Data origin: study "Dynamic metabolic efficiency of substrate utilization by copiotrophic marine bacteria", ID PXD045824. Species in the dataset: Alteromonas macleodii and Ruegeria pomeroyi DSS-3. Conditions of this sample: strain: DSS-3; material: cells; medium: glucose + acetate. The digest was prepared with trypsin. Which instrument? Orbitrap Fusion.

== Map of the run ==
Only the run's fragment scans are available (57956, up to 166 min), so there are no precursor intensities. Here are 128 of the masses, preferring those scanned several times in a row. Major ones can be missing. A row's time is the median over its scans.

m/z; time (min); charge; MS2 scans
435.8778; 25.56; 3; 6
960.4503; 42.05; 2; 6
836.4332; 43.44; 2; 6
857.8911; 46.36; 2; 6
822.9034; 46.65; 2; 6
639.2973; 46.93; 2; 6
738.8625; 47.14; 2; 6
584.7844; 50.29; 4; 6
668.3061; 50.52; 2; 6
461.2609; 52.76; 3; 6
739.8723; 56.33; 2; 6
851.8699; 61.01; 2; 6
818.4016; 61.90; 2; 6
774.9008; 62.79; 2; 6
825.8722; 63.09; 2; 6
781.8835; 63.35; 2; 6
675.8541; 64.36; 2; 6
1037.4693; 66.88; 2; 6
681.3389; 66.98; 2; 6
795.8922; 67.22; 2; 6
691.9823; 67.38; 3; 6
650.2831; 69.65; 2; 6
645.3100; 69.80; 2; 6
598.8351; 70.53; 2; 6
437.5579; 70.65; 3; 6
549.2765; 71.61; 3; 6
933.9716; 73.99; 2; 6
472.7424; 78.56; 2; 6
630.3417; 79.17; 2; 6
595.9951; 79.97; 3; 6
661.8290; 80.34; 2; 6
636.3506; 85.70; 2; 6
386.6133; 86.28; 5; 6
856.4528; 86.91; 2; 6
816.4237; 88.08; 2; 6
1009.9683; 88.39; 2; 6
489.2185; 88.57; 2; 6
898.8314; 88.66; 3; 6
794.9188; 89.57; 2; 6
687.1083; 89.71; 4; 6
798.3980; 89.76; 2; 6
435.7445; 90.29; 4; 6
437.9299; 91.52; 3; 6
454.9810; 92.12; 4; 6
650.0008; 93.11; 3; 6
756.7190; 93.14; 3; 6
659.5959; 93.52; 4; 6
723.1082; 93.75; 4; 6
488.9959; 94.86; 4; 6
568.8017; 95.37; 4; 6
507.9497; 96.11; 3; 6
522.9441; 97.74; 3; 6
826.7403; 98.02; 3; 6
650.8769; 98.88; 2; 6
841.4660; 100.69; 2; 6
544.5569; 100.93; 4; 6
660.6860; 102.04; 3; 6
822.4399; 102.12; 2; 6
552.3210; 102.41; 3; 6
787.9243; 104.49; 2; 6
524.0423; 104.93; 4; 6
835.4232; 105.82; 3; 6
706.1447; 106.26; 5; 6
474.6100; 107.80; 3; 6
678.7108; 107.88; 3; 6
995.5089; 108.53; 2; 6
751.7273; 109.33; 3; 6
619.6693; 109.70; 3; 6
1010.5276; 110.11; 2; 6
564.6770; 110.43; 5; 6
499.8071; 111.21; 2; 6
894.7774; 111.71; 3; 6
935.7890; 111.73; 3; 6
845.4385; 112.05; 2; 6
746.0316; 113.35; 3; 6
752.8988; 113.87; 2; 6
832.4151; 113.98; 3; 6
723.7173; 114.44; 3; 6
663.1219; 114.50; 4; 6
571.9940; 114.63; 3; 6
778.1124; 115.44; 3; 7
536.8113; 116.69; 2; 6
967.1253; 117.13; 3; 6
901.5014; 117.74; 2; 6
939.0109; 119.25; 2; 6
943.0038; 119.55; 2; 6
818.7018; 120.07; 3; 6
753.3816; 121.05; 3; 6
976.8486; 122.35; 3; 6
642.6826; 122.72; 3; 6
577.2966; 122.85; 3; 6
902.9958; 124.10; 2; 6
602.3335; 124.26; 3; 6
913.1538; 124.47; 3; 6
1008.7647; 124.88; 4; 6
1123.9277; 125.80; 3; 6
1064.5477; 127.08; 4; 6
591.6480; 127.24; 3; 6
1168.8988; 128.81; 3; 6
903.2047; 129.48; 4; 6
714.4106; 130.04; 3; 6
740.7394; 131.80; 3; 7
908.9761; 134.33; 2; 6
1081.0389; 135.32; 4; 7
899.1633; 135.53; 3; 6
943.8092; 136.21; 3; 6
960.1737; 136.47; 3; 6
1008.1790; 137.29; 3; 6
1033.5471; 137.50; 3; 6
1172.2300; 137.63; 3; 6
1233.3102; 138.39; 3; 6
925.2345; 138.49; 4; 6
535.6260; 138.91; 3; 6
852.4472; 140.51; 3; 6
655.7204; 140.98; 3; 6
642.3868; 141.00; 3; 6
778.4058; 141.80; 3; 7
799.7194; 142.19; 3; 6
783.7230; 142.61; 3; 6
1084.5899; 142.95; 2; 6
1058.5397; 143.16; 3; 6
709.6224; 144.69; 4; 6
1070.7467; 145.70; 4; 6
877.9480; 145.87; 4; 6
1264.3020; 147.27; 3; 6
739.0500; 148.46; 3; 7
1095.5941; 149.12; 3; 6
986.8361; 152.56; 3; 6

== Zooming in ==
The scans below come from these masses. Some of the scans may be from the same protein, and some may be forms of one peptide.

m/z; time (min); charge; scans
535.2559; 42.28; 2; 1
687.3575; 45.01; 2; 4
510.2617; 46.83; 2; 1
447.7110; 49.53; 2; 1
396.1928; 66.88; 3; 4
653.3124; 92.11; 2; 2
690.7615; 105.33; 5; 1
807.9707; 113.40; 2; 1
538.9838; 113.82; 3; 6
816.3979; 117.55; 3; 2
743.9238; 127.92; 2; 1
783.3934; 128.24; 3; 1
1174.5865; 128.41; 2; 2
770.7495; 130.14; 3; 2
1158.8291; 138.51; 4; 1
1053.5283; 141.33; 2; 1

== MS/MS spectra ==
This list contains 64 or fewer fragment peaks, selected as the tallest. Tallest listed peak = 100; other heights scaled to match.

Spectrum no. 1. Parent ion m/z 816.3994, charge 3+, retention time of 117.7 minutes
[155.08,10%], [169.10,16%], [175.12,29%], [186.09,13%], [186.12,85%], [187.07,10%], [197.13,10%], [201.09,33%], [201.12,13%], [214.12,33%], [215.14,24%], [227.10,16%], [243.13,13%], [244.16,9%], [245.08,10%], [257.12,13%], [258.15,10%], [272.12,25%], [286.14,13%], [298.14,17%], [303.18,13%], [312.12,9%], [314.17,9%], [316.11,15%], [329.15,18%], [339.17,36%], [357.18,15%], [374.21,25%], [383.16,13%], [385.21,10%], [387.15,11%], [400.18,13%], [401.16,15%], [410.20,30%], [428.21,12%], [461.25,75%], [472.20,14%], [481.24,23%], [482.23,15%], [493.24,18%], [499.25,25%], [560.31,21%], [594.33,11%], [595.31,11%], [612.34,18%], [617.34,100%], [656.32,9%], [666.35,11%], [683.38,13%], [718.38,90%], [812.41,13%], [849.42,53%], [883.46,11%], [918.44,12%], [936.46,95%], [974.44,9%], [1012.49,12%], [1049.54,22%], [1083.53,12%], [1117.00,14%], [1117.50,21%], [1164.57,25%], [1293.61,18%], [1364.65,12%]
Labelled peaks:
y1	175.12
internal-NA	186.09
internal-AE	201.09
internal-LS	201.12
a2	215.14
b2	243.13
internal-ED	245.08
internal-NAA	257.12
internal-TGV	258.15
internal-AEA	272.12
y2	303.18
internal-LAE	314.17
internal-AED	316.11
b3-H2O	339.17
b3	357.18
y3	374.21
internal-ALAE	385.21
internal-AAED	387.15
internal-AEAE	401.16
b4-H2O	410.20
b4	428.21
y4	461.25
b5-H2O	481.24
b5-NH3	482.23
b5	499.25
y5	560.31
b6-H2O	594.33
b6	612.34
y6	617.34
b7-NH3	666.35
b7	683.38
y7	718.38
b8	812.41
y8	849.42
b9	883.46
y9	936.46
b10	1012.49
y10	1049.54
b11	1083.53
y11	1164.57
y12	1293.61
y13	1364.65
Leading candidate: ELNAALAEAEAAEDLSMTGVSAQR
Conf.: strong

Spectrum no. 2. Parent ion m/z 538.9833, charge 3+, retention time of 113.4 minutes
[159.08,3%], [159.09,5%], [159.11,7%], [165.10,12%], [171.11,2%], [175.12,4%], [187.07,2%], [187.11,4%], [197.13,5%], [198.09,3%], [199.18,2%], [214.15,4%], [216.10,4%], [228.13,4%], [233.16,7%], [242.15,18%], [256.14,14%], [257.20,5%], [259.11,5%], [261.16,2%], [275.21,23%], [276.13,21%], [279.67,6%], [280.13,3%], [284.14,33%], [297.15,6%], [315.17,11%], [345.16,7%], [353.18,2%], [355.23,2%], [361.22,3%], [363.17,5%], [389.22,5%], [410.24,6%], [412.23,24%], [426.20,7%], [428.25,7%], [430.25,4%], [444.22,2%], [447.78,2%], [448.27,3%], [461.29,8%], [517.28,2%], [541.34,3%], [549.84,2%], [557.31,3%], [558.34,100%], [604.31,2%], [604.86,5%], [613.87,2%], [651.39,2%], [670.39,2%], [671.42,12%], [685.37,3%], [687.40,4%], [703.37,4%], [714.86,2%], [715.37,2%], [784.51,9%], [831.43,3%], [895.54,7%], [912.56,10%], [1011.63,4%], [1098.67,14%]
Labelled peaks:
imm(W)	159.09
internal-SV-CO	159.11
internal-GL	171.11
internal-SV	187.11
internal-QS-H2O	198.09
a3	214.15
internal-QS	216.10
internal-VQ	228.13
internal-LF-CO	233.16
b3	242.15
internal-PW-CO	256.14
y2-H2O	257.20
internal-LF	261.16
y2	275.21
internal-FQ	276.13
y4^2	279.67
internal-PW	284.14
internal-FQS-H2O	345.16
internal-QLI	355.23
a4	361.22
internal-FQS	363.17
b4	389.22
internal-PWK	412.23
internal-SVQL	428.25
y7-NH3^2	448.27
y3	461.29
b5	517.28
y9^2	549.84
y4	558.34
b6	604.31
y10-H2O^2	604.86
y10^2	613.87
y5	671.42
b7-H2O	685.37
y11^2	687.40
b7	703.37
y6	784.51
b8	831.43
y7-NH3	895.54
y7	912.56
y8	1011.63
y9	1098.67
Leading candidate: AGLFQSVQLIPWKK
Conf.: very strong

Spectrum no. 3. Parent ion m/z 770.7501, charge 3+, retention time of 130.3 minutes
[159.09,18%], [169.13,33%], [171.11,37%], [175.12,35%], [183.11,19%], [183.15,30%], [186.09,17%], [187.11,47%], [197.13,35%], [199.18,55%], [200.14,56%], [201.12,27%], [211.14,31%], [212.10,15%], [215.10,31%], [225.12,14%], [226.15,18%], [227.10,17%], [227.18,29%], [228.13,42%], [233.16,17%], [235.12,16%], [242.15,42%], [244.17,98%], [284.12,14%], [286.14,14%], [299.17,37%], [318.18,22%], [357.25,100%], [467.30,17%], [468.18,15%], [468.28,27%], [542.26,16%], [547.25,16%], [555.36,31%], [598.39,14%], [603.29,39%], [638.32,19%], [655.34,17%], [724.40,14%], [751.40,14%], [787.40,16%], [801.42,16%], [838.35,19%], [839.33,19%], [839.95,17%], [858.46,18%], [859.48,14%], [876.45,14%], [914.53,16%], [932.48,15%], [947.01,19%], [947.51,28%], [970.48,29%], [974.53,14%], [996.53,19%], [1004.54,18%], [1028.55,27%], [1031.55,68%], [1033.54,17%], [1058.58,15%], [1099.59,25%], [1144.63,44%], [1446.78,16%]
Labelled peaks:
a2	200.14
b2	228.13
internal-IGD	286.14
internal-LGQ	299.17
y3	357.25
y4-H2O	467.30
y4-NH3	468.28
b5	542.26
y5	598.39
b6-NH3	638.32
b6	655.34
b7-NH3	751.40
b9	970.48
y8	974.53
y18-H2O^2	1004.54
y9	1031.55
y19-NH3^2	1033.54
y10	1144.63
Leading candidate: NLGQELLSDPVIGDNFIQPLK
Conf.: strong
Likely also present: VAFLGDMKELGPEELPLHAGLAALPAMER, 4+, precursor 769.66. Ions: b2 171.11, y1 175.12, b3 318.18, y5 603.29, y10 1028.55, y11 1099.59, y14 1446.78

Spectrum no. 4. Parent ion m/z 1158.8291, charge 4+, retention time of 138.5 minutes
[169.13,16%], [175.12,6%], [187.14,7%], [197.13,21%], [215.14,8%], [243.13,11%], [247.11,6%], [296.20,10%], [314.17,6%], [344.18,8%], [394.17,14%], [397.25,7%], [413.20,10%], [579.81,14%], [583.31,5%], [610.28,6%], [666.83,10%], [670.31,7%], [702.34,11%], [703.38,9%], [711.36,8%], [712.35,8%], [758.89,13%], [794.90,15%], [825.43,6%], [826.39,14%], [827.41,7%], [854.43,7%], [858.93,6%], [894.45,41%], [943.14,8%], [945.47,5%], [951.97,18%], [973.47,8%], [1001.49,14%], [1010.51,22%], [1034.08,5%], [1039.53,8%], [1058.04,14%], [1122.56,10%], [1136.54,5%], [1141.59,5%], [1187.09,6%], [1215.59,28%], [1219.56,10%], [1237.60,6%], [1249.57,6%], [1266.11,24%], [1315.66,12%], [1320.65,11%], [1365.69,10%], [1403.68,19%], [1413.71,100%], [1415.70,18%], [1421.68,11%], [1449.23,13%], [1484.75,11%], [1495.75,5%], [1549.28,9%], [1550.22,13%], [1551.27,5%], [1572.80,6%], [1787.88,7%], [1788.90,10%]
Labelled peaks: no ion series assigned
Leading candidate: no confident match

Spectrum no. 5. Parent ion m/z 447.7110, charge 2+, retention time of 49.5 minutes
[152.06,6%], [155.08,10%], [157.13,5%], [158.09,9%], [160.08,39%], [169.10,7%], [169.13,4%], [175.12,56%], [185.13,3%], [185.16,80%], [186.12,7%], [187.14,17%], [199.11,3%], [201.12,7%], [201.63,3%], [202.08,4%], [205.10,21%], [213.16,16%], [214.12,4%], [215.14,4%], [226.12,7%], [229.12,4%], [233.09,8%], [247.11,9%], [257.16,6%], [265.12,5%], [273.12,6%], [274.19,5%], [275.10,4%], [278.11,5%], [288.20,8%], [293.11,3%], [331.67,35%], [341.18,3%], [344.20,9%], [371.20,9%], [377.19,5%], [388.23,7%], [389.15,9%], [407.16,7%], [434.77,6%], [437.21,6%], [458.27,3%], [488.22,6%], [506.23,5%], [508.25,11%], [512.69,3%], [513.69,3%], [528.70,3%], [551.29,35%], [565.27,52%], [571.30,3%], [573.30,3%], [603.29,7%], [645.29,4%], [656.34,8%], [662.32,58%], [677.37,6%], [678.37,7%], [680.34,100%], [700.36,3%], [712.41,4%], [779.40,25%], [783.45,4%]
Labelled peaks:
y1-NH3	158.09
y1	175.12
a2	205.10
internal-PGA	226.12
b2	233.09
y2-NH3	273.12
y6^2	331.67
y3	437.21
y4	508.25
y5	565.27
y6-NH3	645.29
y6	662.32
Leading candidate: MTPGAFDR
Conf.: very strong
Likely also present: LVEYNVR, 2+, precursor 446.75. Ions: b2 213.16, y2 274.19, y3 388.23, y4 551.29, y5 680.34, y6 779.40

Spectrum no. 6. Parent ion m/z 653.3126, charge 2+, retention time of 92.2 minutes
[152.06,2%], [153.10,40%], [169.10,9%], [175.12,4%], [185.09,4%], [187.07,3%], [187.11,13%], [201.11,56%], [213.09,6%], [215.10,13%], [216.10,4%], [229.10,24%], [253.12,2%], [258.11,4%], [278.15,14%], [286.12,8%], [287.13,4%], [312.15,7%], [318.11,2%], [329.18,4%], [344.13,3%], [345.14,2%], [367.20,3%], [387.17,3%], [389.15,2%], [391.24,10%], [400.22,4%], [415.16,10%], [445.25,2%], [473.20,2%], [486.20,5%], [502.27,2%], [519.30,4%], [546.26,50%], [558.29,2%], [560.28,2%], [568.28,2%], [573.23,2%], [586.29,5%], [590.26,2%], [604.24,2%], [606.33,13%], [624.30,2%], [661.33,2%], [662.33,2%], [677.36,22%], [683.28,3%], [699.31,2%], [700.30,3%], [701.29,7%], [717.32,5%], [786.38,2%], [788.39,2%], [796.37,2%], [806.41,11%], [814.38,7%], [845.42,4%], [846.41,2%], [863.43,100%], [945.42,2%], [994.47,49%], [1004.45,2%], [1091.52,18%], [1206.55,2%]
Labelled peaks:
internal-DP-CO	185.09
internal-GE	187.07
a2	187.11
internal-PM-CO	201.11
internal-DP	213.09
b2	215.10
internal-SQ	216.10
internal-PM	229.10
internal-GEA	258.11
y2	278.15
internal-PMG	286.12
internal-ASQ	287.13
b3	312.15
internal-MGE	318.11
internal-SQL	329.18
internal-DPM	344.13
internal-GEAS	345.14
internal-MGEA	389.15
y3	391.24
internal-ASQL	400.22
internal-PMGE	415.16
internal-PMGEA	486.20
y4-NH3	502.27
y4	519.30
y10^2	546.26
internal-PMGEAS	573.23
y5	606.33
y6	677.36
b7	700.30
y7-H2O	788.39
y7	806.41
y8-H2O	845.42
y8-NH3	846.41
y8	863.43
y9	994.47
y10	1091.52
y11	1206.55
Leading candidate: VDPMGEASQLMK
Conf.: very strong

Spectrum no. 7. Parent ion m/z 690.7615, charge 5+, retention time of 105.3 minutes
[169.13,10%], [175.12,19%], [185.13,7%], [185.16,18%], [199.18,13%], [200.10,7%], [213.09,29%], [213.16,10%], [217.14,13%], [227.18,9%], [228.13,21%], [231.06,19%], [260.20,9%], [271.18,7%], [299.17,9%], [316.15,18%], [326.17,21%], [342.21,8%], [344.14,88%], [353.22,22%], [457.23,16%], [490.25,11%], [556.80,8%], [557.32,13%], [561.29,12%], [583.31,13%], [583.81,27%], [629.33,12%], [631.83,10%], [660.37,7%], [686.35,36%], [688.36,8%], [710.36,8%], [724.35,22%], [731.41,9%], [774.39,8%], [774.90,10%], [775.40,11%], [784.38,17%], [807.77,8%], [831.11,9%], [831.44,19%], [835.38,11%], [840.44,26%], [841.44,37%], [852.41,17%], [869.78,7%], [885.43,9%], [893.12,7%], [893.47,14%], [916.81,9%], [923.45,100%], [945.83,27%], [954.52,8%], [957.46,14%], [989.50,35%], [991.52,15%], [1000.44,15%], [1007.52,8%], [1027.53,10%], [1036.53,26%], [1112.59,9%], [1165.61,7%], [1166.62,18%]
Labelled peaks: no ion series assigned
Leading candidate: no confident match

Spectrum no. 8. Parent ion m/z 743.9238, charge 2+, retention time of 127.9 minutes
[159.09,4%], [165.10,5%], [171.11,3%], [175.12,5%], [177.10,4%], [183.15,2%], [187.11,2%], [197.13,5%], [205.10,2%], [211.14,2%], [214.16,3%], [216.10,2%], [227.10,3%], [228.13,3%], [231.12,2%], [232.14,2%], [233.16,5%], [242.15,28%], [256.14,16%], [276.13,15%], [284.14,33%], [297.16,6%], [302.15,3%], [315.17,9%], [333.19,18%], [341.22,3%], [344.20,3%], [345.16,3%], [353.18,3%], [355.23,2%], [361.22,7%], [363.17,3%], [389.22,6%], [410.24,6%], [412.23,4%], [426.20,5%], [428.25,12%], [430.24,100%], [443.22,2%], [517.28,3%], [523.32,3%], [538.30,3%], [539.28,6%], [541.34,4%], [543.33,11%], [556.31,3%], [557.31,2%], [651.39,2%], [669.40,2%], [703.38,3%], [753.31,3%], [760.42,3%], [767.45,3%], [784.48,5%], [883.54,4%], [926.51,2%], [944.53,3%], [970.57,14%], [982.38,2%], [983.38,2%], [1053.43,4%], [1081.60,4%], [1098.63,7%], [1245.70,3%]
Relative to scan 2, the neutral mass is about 128.10 Da lighter. The peaks in common include scan 2's b3, b4, b5 and b7. Moved by the same mass: that scan's y3 to 333.19 (y2 here), y4 to 430.24 (y3 here), y5 to 543.33 (y4 here), y7 to 784.48 (y6 here), y8 to 883.54 (y7 here).
Labelled peaks:
imm(W)	159.09
internal-GL	171.11
internal-IP-CO	183.15
internal-SV	187.11
internal-IP	211.14
a3	214.16
internal-QS	216.10
internal-VQ	228.13
b3	242.15
internal-PW-CO	256.14
internal-FQ	276.13
internal-PW	284.14
internal-QSV-H2O	297.16
internal-QSV	315.17
y2	333.19
internal-VQL	341.22
internal-FQS-H2O	345.16
internal-QLI	355.23
a4	361.22
internal-FQS	363.17
b4	389.22
y3-H2O	412.23
internal-SVQL	428.25
y3	430.24
internal-QSVQ	443.22
b5	517.28
y4	543.33
b7	703.38
y6-NH3	767.45
y6	784.48
y7	883.54
b9-H2O	926.51
b9	944.53
y8	970.57
y9-NH3	1081.60
y9	1098.63
y10	1245.70
Leading candidate: AGLFQSVQLIPWK
Conf.: very strong

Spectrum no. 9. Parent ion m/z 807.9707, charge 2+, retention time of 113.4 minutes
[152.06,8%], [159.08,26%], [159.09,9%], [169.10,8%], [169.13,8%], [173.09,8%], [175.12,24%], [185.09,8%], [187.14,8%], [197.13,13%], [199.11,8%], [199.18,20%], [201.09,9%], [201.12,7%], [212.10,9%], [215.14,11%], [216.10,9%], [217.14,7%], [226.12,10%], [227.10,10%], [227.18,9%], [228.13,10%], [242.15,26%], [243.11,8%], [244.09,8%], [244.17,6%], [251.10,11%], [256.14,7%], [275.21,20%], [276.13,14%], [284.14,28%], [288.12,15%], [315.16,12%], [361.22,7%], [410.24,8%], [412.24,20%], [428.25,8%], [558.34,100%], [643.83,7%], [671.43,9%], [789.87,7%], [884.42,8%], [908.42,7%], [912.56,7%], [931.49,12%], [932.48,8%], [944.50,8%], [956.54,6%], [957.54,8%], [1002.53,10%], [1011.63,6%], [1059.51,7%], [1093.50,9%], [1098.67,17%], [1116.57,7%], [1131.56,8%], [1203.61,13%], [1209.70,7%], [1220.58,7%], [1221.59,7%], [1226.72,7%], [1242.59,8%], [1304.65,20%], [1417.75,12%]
Same neutral mass as scan 2, at another charge and at about the same time. Recurring here: that scan's b3, y2, y4, y5, y7, y8 and y9.
Labelled peaks:
imm(W)	159.09
b3	242.15
y2	275.21
internal-QSV	315.16
internal-PWK	412.24
internal-SVQL	428.25
y4	558.34
y5	671.43
y7	912.56
y8	1011.63
y9	1098.67
y10-NH3	1209.70
y10	1226.72
Leading candidate: AGLFQSVQLIPWKK
Conf.: very strong

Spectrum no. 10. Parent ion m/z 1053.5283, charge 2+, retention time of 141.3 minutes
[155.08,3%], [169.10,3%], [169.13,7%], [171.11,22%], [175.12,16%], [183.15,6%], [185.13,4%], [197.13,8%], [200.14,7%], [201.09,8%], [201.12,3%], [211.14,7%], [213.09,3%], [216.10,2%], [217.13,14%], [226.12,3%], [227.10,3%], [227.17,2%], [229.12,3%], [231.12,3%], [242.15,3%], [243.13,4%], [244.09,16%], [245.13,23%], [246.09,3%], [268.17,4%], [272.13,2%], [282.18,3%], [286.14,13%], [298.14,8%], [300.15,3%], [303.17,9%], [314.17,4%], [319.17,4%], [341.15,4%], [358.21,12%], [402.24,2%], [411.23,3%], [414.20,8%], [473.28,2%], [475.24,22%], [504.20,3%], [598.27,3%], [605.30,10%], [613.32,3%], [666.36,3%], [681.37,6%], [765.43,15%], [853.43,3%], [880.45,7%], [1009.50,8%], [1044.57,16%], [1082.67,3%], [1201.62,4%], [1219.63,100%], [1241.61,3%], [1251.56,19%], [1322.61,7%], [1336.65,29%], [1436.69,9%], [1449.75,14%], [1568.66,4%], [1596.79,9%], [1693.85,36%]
Labelled peaks: no ion series assigned
Leading candidate: none found

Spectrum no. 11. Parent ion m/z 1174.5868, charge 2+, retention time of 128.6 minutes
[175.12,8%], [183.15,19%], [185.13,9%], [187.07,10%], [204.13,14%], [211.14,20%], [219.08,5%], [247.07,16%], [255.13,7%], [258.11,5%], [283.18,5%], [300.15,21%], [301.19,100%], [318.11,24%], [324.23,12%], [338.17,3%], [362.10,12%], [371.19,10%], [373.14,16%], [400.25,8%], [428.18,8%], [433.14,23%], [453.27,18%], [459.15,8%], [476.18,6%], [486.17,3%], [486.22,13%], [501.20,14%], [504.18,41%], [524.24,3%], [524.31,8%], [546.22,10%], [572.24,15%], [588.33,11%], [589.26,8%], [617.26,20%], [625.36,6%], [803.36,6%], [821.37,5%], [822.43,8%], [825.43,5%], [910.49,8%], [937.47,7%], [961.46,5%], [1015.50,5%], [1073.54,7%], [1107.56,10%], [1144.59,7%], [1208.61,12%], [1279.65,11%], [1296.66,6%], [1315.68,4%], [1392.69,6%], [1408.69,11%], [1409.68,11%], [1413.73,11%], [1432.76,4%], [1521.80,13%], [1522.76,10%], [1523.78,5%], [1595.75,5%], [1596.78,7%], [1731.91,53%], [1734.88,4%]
Labelled peaks:
internal-LP-CO	183.15
internal-AL	185.13
b2	187.07
y2	204.13
internal-LP	211.14
internal-DM-CO	219.08
internal-DM	247.07
y3-H2O	283.18
internal-DAL	300.15
y3	301.19
b3	318.11
internal-LPI	324.23
internal-DMD	362.10
y4	400.25
b4	433.14
internal-PIIE	453.27
a5	476.18
b5-H2O	486.17
b5	504.18
internal-PIIEA	524.31
y6	588.33
a6	589.26
b6	617.26
internal-PIIEAT	625.36
y8	822.43
y9	937.47
y11	1107.56
y12	1208.61
y13	1279.65
y14	1408.69
y17	1731.91
Leading candidate: ADMDALPIIEATGLDYASTVPGK
Conf.: very strong

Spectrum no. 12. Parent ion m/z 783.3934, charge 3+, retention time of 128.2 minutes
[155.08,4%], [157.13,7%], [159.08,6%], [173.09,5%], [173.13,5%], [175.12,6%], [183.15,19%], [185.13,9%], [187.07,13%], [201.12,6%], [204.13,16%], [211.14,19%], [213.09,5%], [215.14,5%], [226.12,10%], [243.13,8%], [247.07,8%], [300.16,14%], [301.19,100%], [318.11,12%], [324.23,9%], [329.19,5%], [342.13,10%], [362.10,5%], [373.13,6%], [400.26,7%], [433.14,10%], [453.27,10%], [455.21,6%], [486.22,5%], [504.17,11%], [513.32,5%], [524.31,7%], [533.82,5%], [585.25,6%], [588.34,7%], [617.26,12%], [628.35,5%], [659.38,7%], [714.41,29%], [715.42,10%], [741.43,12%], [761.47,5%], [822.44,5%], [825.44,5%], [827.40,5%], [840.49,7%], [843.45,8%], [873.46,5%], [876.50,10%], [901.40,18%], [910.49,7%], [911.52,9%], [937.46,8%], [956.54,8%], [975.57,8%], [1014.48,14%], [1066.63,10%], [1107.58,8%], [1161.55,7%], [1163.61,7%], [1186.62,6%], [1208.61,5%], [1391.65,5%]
The same neutral mass as scan 11, in a different charge state and at about the same time. Shared peaks include scan 11's y2, y3, y4, y6, y8, y9, y11 and y12.
Labelled peaks:
a2	159.08
b2	187.07
y2	204.13
internal-DAL	300.16
y3	301.19
b3	318.11
internal-LPI	324.23
internal-DMD	362.10
y4	400.26
b4	433.14
internal-PIIE	453.27
b5	504.17
internal-PIIEA	524.31
y6	588.34
b6	617.26
y7	659.38
y8	822.44
b8	827.40
y9	937.46
y11	1107.58
y12	1208.61
Leading candidate: ADMDALPIIEATGLDYASTVPGK
Conf.: very strong
Likely also present: ASDERGVGELFTELEPEDLLK, 3+, precursor 783.06. Ions: y6 714.41, y7 843.45, b9 901.40, b10 1014.48, b11 1161.55, y10 1186.62, b13 1391.65

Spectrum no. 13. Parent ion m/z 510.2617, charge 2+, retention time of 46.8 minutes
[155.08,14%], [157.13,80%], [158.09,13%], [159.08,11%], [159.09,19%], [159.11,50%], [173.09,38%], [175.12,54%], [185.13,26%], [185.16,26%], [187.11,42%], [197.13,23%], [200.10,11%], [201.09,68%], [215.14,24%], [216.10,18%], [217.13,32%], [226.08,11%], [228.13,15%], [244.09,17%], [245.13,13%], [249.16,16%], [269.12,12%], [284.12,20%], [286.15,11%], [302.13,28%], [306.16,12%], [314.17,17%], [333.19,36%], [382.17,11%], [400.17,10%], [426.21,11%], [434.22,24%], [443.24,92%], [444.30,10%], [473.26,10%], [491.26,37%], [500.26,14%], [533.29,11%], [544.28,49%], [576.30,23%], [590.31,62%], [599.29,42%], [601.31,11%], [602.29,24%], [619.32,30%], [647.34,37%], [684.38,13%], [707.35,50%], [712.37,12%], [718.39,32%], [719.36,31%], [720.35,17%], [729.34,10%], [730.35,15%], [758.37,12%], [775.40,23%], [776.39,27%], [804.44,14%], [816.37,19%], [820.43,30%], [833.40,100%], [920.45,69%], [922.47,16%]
Labelled peaks:
imm(W)	159.09
a2	159.11
b2	187.11
b3-H2O	284.12
b3	302.13
y2	333.19
y4	491.26
y5-H2O	601.31
y5-NH3	602.29
y5	619.32
y6	718.39
y8	920.45
Leading candidate: VSDVQGTWK
Conf.: very strong

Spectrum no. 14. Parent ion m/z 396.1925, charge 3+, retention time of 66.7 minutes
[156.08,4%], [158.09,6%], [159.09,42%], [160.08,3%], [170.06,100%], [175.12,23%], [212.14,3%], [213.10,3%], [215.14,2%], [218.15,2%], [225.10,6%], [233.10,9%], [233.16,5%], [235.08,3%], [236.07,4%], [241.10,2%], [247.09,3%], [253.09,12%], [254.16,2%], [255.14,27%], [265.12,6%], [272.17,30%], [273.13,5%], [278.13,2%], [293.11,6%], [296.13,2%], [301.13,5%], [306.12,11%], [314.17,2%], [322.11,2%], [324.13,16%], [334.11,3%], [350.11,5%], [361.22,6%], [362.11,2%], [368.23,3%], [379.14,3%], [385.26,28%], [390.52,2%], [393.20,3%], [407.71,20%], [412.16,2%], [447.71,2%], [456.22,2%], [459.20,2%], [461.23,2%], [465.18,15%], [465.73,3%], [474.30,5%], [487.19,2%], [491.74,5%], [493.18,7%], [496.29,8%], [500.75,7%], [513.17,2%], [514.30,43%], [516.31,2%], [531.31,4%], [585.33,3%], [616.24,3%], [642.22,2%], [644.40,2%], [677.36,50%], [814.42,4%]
Labelled peaks:
y1-NH3	158.09
imm(W)	159.09
y1	175.12
internal-DH-CO	225.10
internal-DH	253.09
y2-H2O	254.16
y2-NH3	255.14
internal-YE-CO	265.12
y2	272.17
internal-HY-CO	273.13
internal-YE	293.11
internal-HY	301.13
internal-ADH	324.13
y3-NH3	368.23
y3	385.26
prec-NH3^3	390.52
y6^2	407.71
y7-H2O^2	456.22
internal-ADHY	487.19
y8-H2O^2	491.74
y4-H2O	496.29
y8^2	500.75
y4	514.30
y5	677.36
y6	814.42
Leading candidate: WADHYELPR
Conf.: very strong

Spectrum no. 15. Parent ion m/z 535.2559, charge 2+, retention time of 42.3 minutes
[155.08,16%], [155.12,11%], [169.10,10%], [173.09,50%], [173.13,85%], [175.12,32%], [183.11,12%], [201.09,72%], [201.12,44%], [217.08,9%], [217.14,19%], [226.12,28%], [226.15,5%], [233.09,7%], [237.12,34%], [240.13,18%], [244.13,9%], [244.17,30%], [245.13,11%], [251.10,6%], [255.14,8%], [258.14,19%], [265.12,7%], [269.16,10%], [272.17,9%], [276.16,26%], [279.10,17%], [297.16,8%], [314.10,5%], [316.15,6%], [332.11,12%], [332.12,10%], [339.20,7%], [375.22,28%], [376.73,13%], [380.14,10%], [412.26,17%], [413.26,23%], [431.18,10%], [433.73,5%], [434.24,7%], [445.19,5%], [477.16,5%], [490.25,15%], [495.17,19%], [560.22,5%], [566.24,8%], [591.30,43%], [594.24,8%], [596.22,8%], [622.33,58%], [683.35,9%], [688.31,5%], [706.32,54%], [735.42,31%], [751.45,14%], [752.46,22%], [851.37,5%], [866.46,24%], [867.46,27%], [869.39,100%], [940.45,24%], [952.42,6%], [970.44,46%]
Labelled peaks:
a2	173.13
b2-H2O	183.11
b2	201.12
y2-H2O	258.14
y2	276.16
internal-DTD-H2O	314.10
internal-TDV	316.15
internal-DTD	332.11
y3	375.22
internal-TYD	380.14
internal-DTDV	431.18
internal-TDVE	445.19
y4	490.25
internal-YDTD	495.17
y5	591.30
y6-H2O	688.31
y6	706.32
y7-H2O	851.37
y7	869.39
y8-H2O	952.42
y8	970.44
Leading candidate: VTYDTDVEK
Conf.: very strong

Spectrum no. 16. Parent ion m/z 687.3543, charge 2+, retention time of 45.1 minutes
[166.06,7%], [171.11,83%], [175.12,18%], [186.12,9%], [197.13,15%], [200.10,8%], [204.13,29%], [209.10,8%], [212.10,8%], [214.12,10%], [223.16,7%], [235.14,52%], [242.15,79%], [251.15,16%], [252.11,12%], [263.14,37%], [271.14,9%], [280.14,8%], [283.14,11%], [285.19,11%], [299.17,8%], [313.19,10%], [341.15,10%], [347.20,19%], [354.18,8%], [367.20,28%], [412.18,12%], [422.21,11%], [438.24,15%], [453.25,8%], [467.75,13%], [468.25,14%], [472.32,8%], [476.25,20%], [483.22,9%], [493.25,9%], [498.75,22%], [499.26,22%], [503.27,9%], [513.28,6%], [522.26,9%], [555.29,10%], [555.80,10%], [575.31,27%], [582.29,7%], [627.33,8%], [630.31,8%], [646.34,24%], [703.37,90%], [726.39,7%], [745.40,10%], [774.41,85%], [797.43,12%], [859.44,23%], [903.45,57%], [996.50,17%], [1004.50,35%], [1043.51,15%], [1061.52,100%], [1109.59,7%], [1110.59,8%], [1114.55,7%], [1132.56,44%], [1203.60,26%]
Labelled peaks:
b2	171.11
y1	175.12
internal-AAG	200.10
internal-AAA	214.12
b3	242.15
internal-AAAG	271.14
a4	285.19
internal-AGAV	299.17
b4	313.19
y3	347.20
b6-H2O	453.25
y4	476.25
y11-H2O^2	522.26
y5	575.31
b7-H2O	582.29
y7	703.37
y8	774.41
y9	903.45
y10	1004.50
y11-H2O	1043.51
y11	1061.52
y12-H2O	1114.55
y12	1132.56
y13	1203.60
Leading candidate: VAAAGTEAGAVETAR
Conf.: very strong
Likely also present: YVIHNVAHAYGK, 2+, precursor 686.36. Ions: y2 204.13, b2 263.14, y3 367.20, y4 438.24, b4 513.28, b5 627.33, b6 726.39, y7 745.40, b7 797.43, y8 859.44, y9 996.50, y10 1109.59

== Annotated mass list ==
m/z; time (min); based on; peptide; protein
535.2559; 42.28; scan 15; VTYDTDVEK; Mechanosensitive ion channel family protein (Q5LVY7)
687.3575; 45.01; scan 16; VAAAGTEAGAVETAR; Mechanosensitive ion channel family protein (Q5LVY7)
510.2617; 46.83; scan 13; VSDVQGTWK; Negative transcriptional regulator (Q5LX58)
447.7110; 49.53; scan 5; MTPGAFDR; Negative transcriptional regulator (Q5LX58)
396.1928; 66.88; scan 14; WADHYELPR; Transglycosylase SLT domain protein (Q5LR47)
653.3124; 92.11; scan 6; VDPMGEASQLMK; Mechanosensitive ion channel family protein (Q5LVY7)
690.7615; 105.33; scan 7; unknown; -
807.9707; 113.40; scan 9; AGLFQSVQLIPWKK; YCII-related domain protein (Q5LLR5)
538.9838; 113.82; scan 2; AGLFQSVQLIPWKK; YCII-related domain protein (Q5LLR5)
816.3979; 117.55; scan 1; ELNAALAEAEAAEDLSMTGVSAQR; Mechanosensitive ion channel family protein (Q5LVY7)
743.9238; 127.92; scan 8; AGLFQSVQLIPWK; YCII-related domain protein (Q5LLR5)
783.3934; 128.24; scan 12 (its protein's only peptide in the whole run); ADMDALPIIEATGLDYASTVPGK; Amidohydrolase family protein (Q5LPN7) (rests on one peptide)
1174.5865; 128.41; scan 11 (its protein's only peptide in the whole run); ADMDALPIIEATGLDYASTVPGK; Amidohydrolase family protein (Q5LPN7) (rests on one peptide)
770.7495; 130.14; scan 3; NLGQELLSDPVIGDNFIQPLK; Mechanosensitive ion channel family protein (Q5LVY7)
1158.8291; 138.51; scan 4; unknown; -
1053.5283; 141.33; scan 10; unknown; -

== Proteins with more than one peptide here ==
- Scans 1, 3, 6, 15 and 16: 5 peptides of Mechanosensitive ion channel family protein (SPO0557, Q5LVY7). These scans cover residues 102-128, 442-465, 686-694 and 701-721 of its 815 residues.
- Scans 2, 8 and 9: 2 peptides of YCII-related domain protein (SPO3856, Q5LLR5). These scans cover residues 73-86 of its 89 residues.
- Scans 5 and 13: 2 peptides of Negative transcriptional regulator (SPO0269, Q5LX58). These scans cover residues 141-148 and 160-168 of its 204 residues.